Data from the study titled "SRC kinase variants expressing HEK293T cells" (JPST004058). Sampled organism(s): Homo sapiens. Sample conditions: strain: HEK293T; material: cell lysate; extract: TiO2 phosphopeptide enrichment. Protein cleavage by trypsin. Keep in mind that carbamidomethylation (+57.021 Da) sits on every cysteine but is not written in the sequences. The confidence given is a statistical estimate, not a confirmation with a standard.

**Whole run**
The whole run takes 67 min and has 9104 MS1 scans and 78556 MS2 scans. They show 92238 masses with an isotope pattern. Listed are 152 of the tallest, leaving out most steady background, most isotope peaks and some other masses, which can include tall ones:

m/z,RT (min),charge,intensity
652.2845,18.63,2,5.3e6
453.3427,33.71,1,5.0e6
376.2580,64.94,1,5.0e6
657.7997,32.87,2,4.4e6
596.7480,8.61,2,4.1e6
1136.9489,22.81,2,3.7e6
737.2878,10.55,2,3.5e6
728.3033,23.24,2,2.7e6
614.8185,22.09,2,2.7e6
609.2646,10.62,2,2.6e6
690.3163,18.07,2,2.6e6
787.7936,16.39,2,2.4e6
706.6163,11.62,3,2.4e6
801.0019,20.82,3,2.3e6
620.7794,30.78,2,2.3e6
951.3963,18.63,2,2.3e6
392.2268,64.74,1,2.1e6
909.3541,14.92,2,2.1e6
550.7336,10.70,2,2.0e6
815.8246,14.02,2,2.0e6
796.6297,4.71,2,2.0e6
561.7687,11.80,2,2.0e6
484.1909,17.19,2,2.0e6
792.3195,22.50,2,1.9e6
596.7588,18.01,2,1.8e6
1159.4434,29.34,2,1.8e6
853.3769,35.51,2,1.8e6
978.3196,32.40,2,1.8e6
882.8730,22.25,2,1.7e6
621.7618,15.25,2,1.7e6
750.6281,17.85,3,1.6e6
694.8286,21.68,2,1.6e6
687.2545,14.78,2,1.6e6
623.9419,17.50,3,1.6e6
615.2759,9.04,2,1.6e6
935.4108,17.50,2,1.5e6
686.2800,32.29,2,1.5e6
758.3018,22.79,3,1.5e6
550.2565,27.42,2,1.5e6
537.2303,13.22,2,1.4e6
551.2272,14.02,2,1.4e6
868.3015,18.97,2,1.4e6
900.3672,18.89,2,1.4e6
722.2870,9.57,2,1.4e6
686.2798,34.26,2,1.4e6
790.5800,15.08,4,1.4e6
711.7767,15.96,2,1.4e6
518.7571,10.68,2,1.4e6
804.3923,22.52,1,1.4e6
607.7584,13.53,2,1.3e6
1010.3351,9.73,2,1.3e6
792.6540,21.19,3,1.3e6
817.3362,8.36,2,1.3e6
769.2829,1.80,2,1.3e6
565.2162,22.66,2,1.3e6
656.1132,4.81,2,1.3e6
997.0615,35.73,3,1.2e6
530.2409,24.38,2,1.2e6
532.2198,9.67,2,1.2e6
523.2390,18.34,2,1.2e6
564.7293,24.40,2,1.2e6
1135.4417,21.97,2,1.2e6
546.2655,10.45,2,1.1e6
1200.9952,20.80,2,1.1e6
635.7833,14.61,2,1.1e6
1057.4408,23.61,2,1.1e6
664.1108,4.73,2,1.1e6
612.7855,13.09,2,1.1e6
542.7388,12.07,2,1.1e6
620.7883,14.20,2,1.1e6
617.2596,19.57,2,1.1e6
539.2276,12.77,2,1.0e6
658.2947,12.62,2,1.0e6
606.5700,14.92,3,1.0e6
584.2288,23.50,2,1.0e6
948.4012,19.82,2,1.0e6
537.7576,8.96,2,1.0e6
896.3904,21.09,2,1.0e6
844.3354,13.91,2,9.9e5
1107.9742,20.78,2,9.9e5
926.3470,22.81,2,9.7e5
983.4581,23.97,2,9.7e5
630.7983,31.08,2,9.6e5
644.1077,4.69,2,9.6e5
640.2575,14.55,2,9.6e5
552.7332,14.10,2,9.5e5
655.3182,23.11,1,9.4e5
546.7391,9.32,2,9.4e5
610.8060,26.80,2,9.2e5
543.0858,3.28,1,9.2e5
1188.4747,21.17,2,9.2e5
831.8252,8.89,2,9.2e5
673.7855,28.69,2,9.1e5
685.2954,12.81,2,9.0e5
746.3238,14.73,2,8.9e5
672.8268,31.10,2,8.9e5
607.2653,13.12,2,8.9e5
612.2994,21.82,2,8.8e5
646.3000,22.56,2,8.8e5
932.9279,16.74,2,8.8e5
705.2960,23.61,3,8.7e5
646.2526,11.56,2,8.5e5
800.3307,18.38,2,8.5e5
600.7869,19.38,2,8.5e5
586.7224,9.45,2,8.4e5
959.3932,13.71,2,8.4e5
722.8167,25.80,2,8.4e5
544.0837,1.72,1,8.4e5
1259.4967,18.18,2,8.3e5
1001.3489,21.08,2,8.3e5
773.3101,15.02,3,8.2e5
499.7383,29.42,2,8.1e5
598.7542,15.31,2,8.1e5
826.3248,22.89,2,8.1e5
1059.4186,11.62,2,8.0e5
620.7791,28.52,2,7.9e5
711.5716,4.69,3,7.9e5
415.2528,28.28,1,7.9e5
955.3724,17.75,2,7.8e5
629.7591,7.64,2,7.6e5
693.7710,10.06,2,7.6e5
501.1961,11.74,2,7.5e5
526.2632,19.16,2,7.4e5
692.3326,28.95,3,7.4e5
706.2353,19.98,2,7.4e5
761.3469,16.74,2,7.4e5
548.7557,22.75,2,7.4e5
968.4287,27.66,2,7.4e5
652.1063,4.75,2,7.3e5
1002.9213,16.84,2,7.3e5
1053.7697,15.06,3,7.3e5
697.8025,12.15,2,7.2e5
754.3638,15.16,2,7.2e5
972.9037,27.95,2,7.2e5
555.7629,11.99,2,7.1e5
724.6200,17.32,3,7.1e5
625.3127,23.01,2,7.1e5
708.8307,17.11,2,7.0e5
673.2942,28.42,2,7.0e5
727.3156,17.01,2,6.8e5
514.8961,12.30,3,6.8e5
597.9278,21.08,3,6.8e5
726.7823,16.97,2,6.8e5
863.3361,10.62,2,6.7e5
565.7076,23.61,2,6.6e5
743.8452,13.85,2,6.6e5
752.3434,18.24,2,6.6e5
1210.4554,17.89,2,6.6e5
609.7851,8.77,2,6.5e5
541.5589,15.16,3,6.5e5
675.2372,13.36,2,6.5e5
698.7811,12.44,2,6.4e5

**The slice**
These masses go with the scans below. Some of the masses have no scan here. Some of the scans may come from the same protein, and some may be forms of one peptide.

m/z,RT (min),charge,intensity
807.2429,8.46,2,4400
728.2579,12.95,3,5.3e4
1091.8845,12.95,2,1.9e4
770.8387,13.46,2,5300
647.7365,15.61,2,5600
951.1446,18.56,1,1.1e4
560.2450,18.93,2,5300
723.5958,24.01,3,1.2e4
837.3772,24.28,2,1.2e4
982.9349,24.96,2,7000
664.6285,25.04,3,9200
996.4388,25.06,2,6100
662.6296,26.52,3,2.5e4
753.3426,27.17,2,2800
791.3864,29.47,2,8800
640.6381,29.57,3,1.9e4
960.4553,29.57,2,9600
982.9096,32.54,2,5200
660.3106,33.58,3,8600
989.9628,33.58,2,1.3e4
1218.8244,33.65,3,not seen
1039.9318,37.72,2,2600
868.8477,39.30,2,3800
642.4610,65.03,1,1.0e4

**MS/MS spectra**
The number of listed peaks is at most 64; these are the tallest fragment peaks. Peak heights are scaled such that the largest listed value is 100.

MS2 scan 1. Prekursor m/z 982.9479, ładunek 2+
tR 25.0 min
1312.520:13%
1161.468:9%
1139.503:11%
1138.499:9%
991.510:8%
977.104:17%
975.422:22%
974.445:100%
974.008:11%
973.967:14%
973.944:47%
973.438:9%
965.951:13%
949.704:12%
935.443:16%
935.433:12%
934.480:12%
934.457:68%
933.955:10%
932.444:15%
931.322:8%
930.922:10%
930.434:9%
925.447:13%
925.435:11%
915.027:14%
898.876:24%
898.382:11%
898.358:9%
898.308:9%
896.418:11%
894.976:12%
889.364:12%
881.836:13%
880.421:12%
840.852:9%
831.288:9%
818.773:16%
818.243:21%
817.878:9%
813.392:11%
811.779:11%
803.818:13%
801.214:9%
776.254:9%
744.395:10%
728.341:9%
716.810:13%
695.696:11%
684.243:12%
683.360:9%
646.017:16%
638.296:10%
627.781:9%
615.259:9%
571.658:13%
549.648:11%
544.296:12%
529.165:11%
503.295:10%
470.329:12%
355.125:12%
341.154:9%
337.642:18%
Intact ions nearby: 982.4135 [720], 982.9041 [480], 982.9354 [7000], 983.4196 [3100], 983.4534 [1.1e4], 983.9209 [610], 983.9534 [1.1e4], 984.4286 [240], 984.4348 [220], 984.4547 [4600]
Interpretation: no peptide assigned

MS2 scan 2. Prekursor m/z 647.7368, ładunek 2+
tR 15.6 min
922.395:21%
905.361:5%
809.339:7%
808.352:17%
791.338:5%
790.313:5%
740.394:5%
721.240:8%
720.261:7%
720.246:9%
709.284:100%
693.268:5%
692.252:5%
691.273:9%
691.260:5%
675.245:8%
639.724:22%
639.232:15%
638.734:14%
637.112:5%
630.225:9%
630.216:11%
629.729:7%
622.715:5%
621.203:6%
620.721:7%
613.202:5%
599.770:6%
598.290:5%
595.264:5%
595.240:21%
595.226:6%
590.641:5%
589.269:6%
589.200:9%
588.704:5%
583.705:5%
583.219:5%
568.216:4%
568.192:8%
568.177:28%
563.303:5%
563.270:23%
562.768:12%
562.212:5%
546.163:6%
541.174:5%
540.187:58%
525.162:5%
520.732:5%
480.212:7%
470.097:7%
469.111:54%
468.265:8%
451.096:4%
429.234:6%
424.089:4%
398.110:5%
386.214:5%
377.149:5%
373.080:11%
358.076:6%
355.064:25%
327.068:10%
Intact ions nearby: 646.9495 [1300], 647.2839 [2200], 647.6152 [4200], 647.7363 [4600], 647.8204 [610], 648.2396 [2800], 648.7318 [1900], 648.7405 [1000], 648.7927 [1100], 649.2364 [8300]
Interpretation: EY(ph)NVNDDSMK
Est. probability: 99%
Interpreted peaks: 373.080 b2, 469.111 b3-18, 470.097 b3-17, 480.212 y4, 568.177 b4-18, 583.219 y9(2+), 595.240 y5, 638.734 p-18(2+), 639.232 p-18(2+) isotope, 691.273 y6-18, 692.252 y6-17, 709.284 y6, 808.352 y7, 905.361 y8-17, 922.395 y8

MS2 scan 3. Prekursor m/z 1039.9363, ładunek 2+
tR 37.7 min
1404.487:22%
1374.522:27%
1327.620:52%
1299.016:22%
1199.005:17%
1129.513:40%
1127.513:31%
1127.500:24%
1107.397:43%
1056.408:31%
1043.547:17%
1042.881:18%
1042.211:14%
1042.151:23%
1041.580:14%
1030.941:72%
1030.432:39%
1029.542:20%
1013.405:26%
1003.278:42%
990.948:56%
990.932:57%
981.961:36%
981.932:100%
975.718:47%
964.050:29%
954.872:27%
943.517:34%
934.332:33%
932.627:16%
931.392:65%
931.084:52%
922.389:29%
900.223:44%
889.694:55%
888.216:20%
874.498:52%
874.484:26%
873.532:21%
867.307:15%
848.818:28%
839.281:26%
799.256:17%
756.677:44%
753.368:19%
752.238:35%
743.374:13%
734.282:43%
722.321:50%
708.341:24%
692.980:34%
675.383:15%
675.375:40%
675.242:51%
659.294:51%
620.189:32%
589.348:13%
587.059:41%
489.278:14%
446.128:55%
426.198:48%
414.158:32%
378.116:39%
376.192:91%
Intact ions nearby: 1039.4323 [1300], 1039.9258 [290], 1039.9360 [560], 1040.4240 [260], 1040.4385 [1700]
Interpretation: SECQDMSLS(ph)SPTSVLGGSR selected as M+1
Est. probability: 55%
Alternative assignments: SECQDMSLSS(ph)PTSVLGGSR selected as M+1 15%
Same sequence; the site is what is uncertain.
Interpreted peaks (top candidate): 376.192 y4, 489.278 y5, 620.189 b5, 675.375 y7, 922.389 y17-18(2+), 931.392 y17(2+), 934.332 b8-17, 1107.397 b10-98, 1127.513 y11, 1327.620 y13

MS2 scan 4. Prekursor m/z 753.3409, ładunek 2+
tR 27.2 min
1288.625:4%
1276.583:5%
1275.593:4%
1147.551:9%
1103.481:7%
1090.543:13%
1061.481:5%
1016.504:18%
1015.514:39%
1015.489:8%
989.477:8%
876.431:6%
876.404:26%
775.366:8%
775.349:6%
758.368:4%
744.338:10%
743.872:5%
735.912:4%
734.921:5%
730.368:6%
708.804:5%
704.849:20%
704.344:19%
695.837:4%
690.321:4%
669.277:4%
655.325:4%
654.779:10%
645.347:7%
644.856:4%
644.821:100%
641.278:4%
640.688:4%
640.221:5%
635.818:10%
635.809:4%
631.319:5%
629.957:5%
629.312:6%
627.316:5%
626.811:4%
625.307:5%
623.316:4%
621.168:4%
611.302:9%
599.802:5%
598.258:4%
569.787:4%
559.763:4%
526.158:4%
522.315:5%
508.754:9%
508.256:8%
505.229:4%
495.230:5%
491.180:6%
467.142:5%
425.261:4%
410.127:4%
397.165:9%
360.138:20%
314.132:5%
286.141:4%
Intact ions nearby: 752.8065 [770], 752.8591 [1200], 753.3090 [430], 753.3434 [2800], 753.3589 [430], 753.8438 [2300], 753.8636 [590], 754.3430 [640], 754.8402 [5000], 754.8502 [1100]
Interpretation: TEEMPNDSVLENK
Est. probability: 90%
Interpreted peaks: 360.138 b3, 491.180 b4, 508.256 y9(2+), 508.754 y9(2+) isotope, 744.338 p-18(2+), 1015.514 y9, 1275.593 y11
Looks chimeric with: TDPTTLTDEEINR, 2+, precursor 752.86. Ions: 314.132 b3, 629.312 b6, 876.404 y7, 1090.543 y9, 1103.481 b10

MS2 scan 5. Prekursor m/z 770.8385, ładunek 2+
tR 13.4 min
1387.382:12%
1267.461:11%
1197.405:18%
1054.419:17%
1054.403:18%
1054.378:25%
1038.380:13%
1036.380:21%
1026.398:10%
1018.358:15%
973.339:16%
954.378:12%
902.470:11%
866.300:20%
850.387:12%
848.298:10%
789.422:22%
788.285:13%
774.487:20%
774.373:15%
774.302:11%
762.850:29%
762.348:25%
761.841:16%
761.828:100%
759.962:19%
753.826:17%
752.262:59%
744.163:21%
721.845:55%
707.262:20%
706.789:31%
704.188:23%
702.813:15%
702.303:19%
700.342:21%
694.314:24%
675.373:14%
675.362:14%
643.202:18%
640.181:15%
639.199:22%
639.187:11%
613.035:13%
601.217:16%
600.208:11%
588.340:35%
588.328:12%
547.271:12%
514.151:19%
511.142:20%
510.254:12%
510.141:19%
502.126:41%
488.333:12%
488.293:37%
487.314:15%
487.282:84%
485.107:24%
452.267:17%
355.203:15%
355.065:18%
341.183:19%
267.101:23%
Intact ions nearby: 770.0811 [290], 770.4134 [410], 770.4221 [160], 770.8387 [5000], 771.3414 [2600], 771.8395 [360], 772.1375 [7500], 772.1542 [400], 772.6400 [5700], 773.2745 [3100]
Interpretation: HEY(ph)ELNSTPDKK
Est. probability: 99%
Interpreted peaks: 341.183 internal PDK, 487.282 y4, 510.141 b3, 588.340 y5, 639.187 b4, 675.362 y6, 702.303 y11(2+), 721.845 p-98(2+), 752.262 b5, 761.828 p-18(2+), 789.422 y7, 848.298 b6-18, 866.300 b6, 1036.380 b8-18, 1054.378 b8

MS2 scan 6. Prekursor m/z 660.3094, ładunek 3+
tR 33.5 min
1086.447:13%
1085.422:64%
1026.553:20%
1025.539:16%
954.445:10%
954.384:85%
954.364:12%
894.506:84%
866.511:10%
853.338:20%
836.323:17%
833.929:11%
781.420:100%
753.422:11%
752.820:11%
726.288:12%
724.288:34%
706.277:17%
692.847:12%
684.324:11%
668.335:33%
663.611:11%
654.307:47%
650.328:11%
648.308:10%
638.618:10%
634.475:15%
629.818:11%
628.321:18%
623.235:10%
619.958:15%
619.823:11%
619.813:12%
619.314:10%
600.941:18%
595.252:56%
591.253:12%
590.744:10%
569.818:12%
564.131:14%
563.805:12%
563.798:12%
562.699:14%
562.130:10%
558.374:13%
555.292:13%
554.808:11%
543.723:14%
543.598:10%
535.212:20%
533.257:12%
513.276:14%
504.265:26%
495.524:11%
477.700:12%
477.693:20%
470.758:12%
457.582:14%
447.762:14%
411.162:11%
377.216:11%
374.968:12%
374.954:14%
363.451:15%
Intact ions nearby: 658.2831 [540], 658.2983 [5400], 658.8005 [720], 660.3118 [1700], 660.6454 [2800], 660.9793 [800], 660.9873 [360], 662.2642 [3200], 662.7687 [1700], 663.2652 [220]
Interpretation: SERPPTILMTEEPSS(ph)PK
Est. probability: 90%
Alternative assignments: SERPPTILMTEEPS(ph)SPK 5%
Same sequence; the site is what is uncertain.
Interpreted peaks (top candidate): 411.162 y3, 447.762 b8(2+), 477.693 y8(2+), 504.265 b9-18(2+), 513.276 b9(2+), 555.292 b10-17(2+), 563.798 b10(2+), 590.744 y10-18(2+), 591.253 y10-17(2+), 595.252 y5, 619.314 b11-18(2+), 619.813 b11-17(2+), 628.321 b11(2+), 650.328 b6-18, 654.307 p-18(3+), 668.335 b6, 684.324 b12-17(2+), 692.847 b12(2+), 706.277 y6-18, 724.288 y6, 753.422 a7, 781.420 b7, 836.323 y7-17, 853.338 y7, 866.511 a8, 894.506 b8, 954.384 y8, 1025.539 b9, 1085.422 y9

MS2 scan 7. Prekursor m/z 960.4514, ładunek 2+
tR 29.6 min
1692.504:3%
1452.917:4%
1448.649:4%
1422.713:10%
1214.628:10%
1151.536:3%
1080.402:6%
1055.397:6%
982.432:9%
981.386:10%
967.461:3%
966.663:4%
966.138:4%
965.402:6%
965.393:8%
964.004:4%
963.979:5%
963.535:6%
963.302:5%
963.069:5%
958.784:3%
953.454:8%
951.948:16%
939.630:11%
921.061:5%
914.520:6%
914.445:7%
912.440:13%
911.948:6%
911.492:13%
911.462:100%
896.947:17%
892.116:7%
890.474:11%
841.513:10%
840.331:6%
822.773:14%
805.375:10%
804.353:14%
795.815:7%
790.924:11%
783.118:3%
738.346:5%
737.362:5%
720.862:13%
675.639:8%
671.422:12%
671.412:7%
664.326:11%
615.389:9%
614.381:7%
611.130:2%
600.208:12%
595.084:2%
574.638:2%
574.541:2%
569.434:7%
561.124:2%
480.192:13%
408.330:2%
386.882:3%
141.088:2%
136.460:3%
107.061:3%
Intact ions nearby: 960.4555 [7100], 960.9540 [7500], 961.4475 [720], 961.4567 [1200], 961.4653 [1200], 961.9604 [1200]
Interpretation: AGLAS(ph)PEEEDAVGKEPLK
Est. probability: 90%
Interpreted peaks: 480.192 b5, 614.381 y5, 671.412 y6, 720.862 y13(2+), 804.353 y14(2+), 841.513 y8, 911.462 p-98(2+), 951.948 p-17(2+), 1151.536 b12-98, 1214.628 y11, 1422.713 y13-18

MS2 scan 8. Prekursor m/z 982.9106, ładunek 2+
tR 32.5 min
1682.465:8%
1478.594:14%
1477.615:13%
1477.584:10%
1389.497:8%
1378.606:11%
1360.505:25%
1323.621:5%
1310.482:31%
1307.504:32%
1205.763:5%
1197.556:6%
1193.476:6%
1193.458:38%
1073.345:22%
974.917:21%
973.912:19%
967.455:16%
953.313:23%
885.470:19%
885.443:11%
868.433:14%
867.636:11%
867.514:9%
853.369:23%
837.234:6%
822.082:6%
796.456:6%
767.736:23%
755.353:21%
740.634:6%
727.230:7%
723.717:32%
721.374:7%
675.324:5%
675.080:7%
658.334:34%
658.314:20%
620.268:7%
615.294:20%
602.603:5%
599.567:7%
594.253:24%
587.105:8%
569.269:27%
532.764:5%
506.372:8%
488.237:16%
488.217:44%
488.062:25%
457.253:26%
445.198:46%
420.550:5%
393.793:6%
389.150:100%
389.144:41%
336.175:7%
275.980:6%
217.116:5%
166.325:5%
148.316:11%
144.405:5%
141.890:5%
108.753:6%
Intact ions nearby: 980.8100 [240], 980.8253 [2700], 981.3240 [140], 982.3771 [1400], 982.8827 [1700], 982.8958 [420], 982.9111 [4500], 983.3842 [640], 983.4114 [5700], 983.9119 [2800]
Interpretation: MQEVVANLQY(ph)DDGSGMK
Est. probability: 90%
Interpreted peaks: 389.150 b3, 488.217 b4, 569.269 b5-18, 594.253 y6, 658.314 b6, 755.353 b7-17, 853.369 y15(2+), 868.433 b8-17, 885.443 b8, 973.912 p-18(2+), 1193.458 y10, 1307.504 y11, 1360.505 y12-18, 1477.615 y13

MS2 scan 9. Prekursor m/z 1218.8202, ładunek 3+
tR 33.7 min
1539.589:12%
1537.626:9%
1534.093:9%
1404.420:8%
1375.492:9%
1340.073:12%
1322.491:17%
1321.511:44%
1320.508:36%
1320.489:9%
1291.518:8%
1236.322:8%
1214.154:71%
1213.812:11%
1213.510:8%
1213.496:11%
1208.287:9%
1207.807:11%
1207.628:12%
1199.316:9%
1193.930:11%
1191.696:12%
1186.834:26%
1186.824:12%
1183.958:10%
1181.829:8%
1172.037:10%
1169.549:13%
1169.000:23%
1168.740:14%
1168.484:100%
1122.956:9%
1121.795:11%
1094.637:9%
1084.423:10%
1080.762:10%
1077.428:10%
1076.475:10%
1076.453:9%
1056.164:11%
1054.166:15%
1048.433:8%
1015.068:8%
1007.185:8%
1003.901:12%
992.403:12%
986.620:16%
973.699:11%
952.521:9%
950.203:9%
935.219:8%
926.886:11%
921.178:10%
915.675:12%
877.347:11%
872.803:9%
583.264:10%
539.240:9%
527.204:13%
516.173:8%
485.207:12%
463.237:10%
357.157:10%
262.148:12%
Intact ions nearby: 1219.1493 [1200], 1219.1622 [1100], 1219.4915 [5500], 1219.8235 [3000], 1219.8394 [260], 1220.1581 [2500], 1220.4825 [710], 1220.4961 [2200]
Interpretation: (pyro)-QEPEVNGGS(ph)GDAVPSGNEVSENM(ox)EEEAENQAESR
Est. probability: 20%
Alternative assignments: (pyro)-QEPEVNGGSGDAVPSGNEVS(ph)ENM(ox)EEEAENQAESR 20%; (pyro)-QEPEVNGGSGDAVPS(ph)GNEVSENM(ox)EEEAENQAESR 15%
Same sequence; the site is what is uncertain.
Interpreted peaks (top candidate): 262.148 y2, 1084.423 y19(2+), 1291.518 y11

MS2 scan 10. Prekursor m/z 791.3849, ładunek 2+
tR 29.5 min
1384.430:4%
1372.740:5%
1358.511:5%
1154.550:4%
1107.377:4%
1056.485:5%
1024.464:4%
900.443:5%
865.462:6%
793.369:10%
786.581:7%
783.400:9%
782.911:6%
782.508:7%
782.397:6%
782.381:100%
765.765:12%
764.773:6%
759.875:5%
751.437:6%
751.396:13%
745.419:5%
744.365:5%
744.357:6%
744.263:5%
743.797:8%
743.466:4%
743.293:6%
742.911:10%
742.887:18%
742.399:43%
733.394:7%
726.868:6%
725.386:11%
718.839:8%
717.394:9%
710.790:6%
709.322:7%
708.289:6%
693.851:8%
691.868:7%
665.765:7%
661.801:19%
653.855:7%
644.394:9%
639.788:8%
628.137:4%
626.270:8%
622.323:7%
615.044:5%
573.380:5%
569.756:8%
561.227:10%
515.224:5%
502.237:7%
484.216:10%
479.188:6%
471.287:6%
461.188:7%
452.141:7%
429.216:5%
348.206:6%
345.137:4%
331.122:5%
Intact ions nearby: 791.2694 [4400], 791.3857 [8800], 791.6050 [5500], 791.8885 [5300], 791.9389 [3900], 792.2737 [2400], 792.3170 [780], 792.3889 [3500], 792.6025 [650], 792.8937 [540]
Interpretation: ESQRS(ph)GNVAELALK
Est. probability: 55%
Alternative assignments: ES(ph)QRSGNVAELALK 35%
Same sequence; the site is what is uncertain.
Interpreted peaks (top candidate): 345.137 b3, 484.216 b4-17, 561.227 b10-17(2+), 626.270 b11(2+), 644.394 y6, 661.801 b12(2+), 709.322 b13-18(2+), 726.868 y13(2+), 742.399 p-98(2+), 743.466 y7, 782.381 p-18(2+)

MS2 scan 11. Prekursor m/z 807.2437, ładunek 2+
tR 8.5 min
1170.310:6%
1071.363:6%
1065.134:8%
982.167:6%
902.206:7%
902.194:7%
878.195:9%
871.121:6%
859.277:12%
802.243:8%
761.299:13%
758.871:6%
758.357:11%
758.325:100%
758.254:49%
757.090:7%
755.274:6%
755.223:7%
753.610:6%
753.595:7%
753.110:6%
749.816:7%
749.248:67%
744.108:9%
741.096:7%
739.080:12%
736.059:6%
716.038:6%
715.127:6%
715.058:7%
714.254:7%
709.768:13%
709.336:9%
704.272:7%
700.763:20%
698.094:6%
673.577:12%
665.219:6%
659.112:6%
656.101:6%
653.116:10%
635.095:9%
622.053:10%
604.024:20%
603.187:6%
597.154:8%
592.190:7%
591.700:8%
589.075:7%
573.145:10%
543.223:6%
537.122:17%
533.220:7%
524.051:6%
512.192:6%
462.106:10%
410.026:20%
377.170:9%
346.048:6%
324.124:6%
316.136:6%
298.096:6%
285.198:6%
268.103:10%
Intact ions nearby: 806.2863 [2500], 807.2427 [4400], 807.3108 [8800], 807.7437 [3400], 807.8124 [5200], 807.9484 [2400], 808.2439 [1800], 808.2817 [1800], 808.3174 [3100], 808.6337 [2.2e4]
Interpretation: EGEET(ph)EGS(ph)EEDDK
Est. probability: 90%
Interpreted peaks: 377.170 y3, 665.219 y11-98(2+), 704.272 y6-98, 714.254 b7-98, 755.223 b6, 758.254 p-98(2+), 761.299 y7-98, 802.243 y6, 859.277 y7, 1071.363 y9-98

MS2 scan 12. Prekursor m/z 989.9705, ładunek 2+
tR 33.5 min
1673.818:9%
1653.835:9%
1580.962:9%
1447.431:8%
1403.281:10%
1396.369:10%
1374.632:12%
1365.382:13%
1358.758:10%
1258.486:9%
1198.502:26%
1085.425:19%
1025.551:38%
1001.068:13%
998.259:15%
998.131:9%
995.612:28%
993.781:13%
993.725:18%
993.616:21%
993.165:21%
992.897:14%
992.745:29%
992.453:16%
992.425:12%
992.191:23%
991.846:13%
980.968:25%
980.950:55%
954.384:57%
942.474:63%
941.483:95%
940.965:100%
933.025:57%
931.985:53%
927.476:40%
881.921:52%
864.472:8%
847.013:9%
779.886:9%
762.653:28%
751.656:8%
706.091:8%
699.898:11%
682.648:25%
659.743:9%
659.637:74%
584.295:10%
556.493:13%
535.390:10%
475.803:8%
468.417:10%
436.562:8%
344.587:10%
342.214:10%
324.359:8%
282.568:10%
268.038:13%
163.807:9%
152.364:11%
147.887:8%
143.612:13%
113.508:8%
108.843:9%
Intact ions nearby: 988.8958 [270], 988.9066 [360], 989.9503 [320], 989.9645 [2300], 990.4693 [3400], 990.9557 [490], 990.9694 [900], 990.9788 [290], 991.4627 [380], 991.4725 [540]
Interpretation: SERPPTILMTEEPSS(ph)PK
Est. probability: 45%
Alternative assignments: SERPPTILMTEEPS(ph)SPK 30%; SERPPTILMT(ph)EEPSSPK 5%
Same sequence; the site is what is uncertain.
Interpreted peaks (top candidate): 881.921 y15(2+), 940.965 p-98(2+), 954.384 y8, 980.950 p-18(2+), 1025.551 b9, 1085.425 y9, 1198.502 y10

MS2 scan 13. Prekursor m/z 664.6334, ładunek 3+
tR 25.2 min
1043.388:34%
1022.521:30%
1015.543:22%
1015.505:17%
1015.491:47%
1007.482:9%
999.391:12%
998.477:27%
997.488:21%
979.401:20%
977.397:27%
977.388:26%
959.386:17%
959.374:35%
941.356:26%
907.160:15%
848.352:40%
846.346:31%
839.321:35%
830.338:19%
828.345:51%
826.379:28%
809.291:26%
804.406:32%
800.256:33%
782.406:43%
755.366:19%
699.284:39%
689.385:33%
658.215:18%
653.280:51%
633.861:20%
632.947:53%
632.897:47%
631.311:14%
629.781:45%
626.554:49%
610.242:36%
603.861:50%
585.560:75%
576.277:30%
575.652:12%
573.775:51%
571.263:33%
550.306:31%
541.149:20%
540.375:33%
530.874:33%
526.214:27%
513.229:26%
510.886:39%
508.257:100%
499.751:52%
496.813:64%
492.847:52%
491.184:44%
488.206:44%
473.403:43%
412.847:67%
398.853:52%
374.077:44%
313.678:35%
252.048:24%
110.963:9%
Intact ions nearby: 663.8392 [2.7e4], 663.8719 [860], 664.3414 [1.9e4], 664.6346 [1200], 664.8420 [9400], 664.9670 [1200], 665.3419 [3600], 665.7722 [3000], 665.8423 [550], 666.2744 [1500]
Against scan 4, the neutral mass is about 486.21 Da heavier. Shared peaks include that scan's y9 and y9(2+). Moved by the same mass: scan 4's b3 to 846.346 (b7 here), b4 to 977.388 (b8 here).
Interpretation: ENDKTEEMPNDSVLENK
Est. probability: 90%
Interpreted peaks: 491.184 internal TEEM, 508.257 y9(2+), 513.229 internal PNDSV, 573.775 y10(2+), 629.781 y11-17(2+), 689.385 y6, 804.406 y7, 828.345 b7-18, 846.346 b7, 959.374 b8-18, 977.388 b8, 997.488 y9-18, 998.477 y9-17, 1015.505 y9

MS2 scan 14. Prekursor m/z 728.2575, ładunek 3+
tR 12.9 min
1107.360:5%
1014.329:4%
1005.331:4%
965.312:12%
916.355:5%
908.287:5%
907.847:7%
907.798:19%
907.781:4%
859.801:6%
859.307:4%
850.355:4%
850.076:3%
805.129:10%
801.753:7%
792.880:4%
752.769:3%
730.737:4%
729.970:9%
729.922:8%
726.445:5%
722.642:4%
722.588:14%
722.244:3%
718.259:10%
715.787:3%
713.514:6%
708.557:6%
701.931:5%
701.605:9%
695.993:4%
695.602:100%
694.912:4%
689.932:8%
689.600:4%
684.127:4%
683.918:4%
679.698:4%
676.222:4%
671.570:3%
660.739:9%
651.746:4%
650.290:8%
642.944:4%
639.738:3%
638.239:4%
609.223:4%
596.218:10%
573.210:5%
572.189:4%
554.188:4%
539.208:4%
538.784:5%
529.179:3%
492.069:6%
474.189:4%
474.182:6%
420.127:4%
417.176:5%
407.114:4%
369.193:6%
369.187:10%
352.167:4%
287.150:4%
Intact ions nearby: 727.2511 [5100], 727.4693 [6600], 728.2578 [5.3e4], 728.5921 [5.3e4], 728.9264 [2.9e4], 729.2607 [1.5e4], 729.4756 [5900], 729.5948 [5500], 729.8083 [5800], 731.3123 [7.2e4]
Interpretation: RPDPDS(ph)DEDEDY(ph)ERER
Est. probability: 99%
Interpreted peaks: 352.167 b3-17, 369.187 b3, 474.182 y6(2+), 529.179 internal Y(ph)ER, 554.188 b9(2+), 596.218 y8(2+), 650.290 b6-98, 651.746 y9-18(2+), 660.739 y9(2+), 676.222 b11(2+), 695.602 p-98(3+), 718.259 y10(2+), 722.244 p-18(3+), 722.588 p-17(3+), 752.769 y11-98(2+), 801.753 y11(2+), 907.798 y13(2+), 965.312 y14(2+), 1005.331 y15-17(2+), 1107.360 b9

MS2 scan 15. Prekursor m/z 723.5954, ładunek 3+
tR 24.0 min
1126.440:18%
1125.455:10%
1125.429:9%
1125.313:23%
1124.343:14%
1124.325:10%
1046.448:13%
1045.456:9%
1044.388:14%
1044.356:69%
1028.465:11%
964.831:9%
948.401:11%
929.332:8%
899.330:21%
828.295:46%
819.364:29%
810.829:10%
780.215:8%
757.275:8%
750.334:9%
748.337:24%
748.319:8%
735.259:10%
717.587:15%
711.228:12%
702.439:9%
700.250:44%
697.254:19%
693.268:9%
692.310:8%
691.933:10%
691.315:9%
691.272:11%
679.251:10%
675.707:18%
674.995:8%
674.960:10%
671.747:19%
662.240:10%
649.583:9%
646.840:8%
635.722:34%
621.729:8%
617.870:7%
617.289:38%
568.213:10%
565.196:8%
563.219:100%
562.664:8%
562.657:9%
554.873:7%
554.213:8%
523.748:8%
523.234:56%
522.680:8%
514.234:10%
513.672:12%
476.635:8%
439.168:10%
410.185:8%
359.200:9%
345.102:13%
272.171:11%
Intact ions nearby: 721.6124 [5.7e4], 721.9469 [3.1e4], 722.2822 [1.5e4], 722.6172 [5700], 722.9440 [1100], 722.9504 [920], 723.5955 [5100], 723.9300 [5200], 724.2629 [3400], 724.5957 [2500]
Interpretation: HSCSPMGDGDPEAMEES(ph)PR
Est. probability: 60%
Alternative assignments: HSCS(ph)PMGDGDPEAMEESPR 30%; HS(ph)CSPMGDGDPEAMEESPR 10%
Same sequence; the site is what is uncertain.
Interpreted peaks (top candidate): 272.171 y2, 345.102 internal GDGD, 439.168 y3, 513.672 b10-18(2+), 514.234 y9-98(2+), 522.680 b10(2+), 554.213 y9-18(2+), 563.219 y9(2+), 568.213 y4, 635.722 b12(2+), 662.240 b13-18(2+), 679.251 y5-18, 697.254 y5, 700.250 b6, 717.587 p-18(3+), 735.259 y13(2+), 757.275 b7, 828.295 y6, 899.330 y7, 929.332 b9, 1044.356 b10, 1125.429 y9

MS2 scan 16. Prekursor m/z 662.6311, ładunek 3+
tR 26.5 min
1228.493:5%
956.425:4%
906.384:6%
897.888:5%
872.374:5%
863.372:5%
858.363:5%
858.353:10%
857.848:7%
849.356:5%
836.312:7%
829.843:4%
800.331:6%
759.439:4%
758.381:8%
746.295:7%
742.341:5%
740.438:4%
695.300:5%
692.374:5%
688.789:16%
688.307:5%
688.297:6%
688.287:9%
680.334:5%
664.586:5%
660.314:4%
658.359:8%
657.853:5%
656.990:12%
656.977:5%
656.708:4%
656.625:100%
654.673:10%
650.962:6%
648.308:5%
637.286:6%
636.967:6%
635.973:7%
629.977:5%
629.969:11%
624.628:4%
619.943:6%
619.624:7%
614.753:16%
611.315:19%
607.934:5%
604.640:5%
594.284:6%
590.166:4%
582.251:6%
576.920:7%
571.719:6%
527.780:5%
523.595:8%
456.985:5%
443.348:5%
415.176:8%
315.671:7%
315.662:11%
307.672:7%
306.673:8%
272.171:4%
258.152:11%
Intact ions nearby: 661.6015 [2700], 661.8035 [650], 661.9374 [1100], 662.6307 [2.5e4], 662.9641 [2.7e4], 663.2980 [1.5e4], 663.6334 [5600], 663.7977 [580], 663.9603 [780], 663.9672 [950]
Interpretation: ELPRDFPY(ph)EEDSRPR
Est. probability: 99%
Interpreted peaks: 258.152 y4(2+), 272.171 y2, 315.671 y5(2+), 594.284 b5-17, 611.315 b5, 614.753 y9(2+), 629.969 p-98(3+), 656.625 p-18(3+), 688.287 y10(2+), 742.341 y6-17, 758.381 b6, 849.356 b13-17(2+), 857.848 b13(2+), 858.353 b13(2+) isotope, 863.372 y13-18(2+), 872.374 y13(2+), 906.384 b14(2+), 1228.493 y9

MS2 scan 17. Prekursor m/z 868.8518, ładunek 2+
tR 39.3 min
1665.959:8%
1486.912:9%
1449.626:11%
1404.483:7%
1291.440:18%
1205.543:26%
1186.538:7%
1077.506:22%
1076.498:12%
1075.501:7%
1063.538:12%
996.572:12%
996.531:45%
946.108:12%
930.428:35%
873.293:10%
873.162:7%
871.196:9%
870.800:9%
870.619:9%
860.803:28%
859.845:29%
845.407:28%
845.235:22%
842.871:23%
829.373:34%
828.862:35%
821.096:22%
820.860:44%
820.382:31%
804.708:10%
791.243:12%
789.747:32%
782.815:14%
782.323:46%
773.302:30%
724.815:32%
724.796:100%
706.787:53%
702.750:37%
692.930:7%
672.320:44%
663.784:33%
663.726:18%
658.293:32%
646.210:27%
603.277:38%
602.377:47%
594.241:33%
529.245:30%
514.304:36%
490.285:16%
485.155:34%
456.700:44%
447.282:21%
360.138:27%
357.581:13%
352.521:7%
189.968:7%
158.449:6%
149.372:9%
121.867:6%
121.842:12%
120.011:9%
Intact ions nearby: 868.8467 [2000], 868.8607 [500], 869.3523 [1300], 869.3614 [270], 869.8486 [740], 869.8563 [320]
Interpretation: (ac)-MDDEEETY(ph)RLWK
Est. probability: 99%
Interpreted peaks: 360.138 internal EET, 529.245 y7-18(2+), 602.377 y4, 646.210 b9(2+), 658.293 y9-18(2+), 702.750 b10(2+), 724.815 y10(2+), 773.302 y11-18(2+), 782.323 y11(2+), 791.243 b6, 845.407 y5, 859.845 p-18(2+), 1075.501 y7, 1186.538 y8-18, 1291.440 b9, 1404.483 b10

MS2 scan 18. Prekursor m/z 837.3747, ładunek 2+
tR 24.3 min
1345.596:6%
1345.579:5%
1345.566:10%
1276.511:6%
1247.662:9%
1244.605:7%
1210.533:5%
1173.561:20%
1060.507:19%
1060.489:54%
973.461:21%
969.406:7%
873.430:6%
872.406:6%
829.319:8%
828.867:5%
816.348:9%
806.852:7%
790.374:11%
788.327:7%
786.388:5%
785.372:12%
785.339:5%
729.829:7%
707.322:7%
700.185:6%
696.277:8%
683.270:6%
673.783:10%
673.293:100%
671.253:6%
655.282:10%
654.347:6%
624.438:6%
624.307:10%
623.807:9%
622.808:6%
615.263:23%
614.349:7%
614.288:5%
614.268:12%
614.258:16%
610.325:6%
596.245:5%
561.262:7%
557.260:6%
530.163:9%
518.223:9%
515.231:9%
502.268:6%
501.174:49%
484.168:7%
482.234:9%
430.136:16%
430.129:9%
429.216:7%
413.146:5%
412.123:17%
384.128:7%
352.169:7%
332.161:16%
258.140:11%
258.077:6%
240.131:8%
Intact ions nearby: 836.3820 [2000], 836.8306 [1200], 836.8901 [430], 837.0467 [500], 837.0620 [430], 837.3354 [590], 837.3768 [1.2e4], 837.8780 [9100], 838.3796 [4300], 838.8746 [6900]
Interpretation: Y(ph)SVAISTSEVGTDHK
Est. probability: 99%
Interpreted peaks: 412.123 b3-18, 430.136 b3, 482.234 y4-18, 501.174 b4, 557.260 y5, 596.245 b5-18, 614.258 b5, 614.288 y12-17(2+), 622.808 y12(2+), 683.270 b6-18, 785.372 y7, 828.867 p-17(2+), 872.406 y8, 973.461 y9, 1060.489 y10, 1173.561 y11, 1244.605 y12

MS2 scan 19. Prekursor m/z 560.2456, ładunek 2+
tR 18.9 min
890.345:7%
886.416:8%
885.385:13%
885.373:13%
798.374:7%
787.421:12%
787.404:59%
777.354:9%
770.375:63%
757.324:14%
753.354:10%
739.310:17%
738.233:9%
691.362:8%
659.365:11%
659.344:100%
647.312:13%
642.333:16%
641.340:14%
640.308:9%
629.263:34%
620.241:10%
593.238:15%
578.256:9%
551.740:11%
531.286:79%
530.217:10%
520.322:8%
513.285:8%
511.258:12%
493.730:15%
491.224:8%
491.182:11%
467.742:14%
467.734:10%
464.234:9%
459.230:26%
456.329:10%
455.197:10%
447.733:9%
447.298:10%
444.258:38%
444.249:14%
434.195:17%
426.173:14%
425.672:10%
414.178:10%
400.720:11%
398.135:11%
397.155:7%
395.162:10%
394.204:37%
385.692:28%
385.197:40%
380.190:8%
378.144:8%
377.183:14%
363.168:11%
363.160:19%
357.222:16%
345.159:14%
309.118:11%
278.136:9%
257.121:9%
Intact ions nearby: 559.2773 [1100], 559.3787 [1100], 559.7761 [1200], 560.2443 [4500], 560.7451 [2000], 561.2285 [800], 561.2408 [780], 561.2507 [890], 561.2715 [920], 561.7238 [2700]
Interpretation: SFQQSSLS(ph)R
Est. probability: 90%
Alternative assignments: SFQQSS(ph)LSR 5%
Same sequence; the site is what is uncertain.
Interpreted peaks (top candidate): 345.159 b3-18, 357.222 y3-98, 363.168 b3, 394.204 y7-98(2+), 434.195 y7-18(2+), 444.258 y4-98, 455.197 y3, 467.742 y8-98(2+), 491.224 b4, 511.258 p-98(2+), 531.286 y5-98, 578.256 b5, 629.263 y5, 659.344 y6-98, 739.310 y6-18, 757.324 y6, 787.404 y7-98, 885.385 y7

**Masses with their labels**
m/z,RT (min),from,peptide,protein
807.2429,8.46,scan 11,EGEET(ph)EGS(ph)EEDDK,NASP
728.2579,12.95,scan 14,RPDPDS(ph)DEDEDY(ph)ERER,RBM17
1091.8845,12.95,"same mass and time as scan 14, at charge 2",RPDPDS(ph)DEDEDY(ph)ERER,RBM17
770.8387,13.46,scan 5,HEY(ph)ELNSTPDKK,TASOR
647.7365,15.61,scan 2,EY(ph)NVNDDSMK,HLTF
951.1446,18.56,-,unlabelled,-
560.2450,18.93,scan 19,SFQQSSLS(ph)R (site uncertain),MATR3
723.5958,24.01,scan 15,HSCSPMGDGDPEAMEES(ph)PR (site uncertain),USP36
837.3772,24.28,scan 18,Y(ph)SVAISTSEVGTDHK,TASOR
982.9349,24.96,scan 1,unlabelled,-
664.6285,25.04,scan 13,ENDKTEEMPNDSVLENK,NASP
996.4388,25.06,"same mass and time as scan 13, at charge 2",ENDKTEEMPNDSVLENK,NASP
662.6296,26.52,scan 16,ELPRDFPY(ph)EEDSRPR,RBM17
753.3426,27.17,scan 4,TEEMPNDSVLENK,NASP
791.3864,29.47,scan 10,ESQRS(ph)GNVAELALK (site uncertain),NASP
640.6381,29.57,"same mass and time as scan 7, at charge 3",AGLAS(ph)PEEEDAVGKEPLK,TIMELESS
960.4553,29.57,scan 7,AGLAS(ph)PEEEDAVGKEPLK,TIMELESS
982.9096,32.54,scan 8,MQEVVANLQY(ph)DDGSGMK,DDB1
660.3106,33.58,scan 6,SERPPTILMTEEPSS(ph)PK (site uncertain),CARMIL1
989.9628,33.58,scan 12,SERPPTILMTEEPSS(ph)PK (only a guess),"CARMIL1, if the peptide is right"
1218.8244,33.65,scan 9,(pyro)-QEPEVNGGS(ph)GDAVPSGNEVSENM(ox)EEEAENQAESR (only a guess),"NASP, if the peptide is right"
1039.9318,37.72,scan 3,SECQDMSLS(ph)SPTSVLGGSR selected as M+1 (uncertain),"PCNT, if the peptide is right"
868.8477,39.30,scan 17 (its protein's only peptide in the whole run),(ac)-MDDEEETY(ph)RLWK,POLR2E (rests on one peptide)
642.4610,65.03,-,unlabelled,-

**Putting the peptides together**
- Scans 4, 10, 11 and 13: 4 peptides of Nuclear autoantigenic sperm protein (NASP, P49321). These scans cover residues 473-502 and 658-671 of its 788 residues. Scan 9 may belong here too.
- Scans 5 and 18: 2 peptides of Protein TASOR (TASOR, Q9UK61). These scans cover residues 812-823 and 854-868 of its 1670 residues.
- Scans 14 and 16: 2 peptides of Splicing factor 45 (RBM17, Q96I25). These scans cover residues 150-165 and 187-201 of its 401 residues.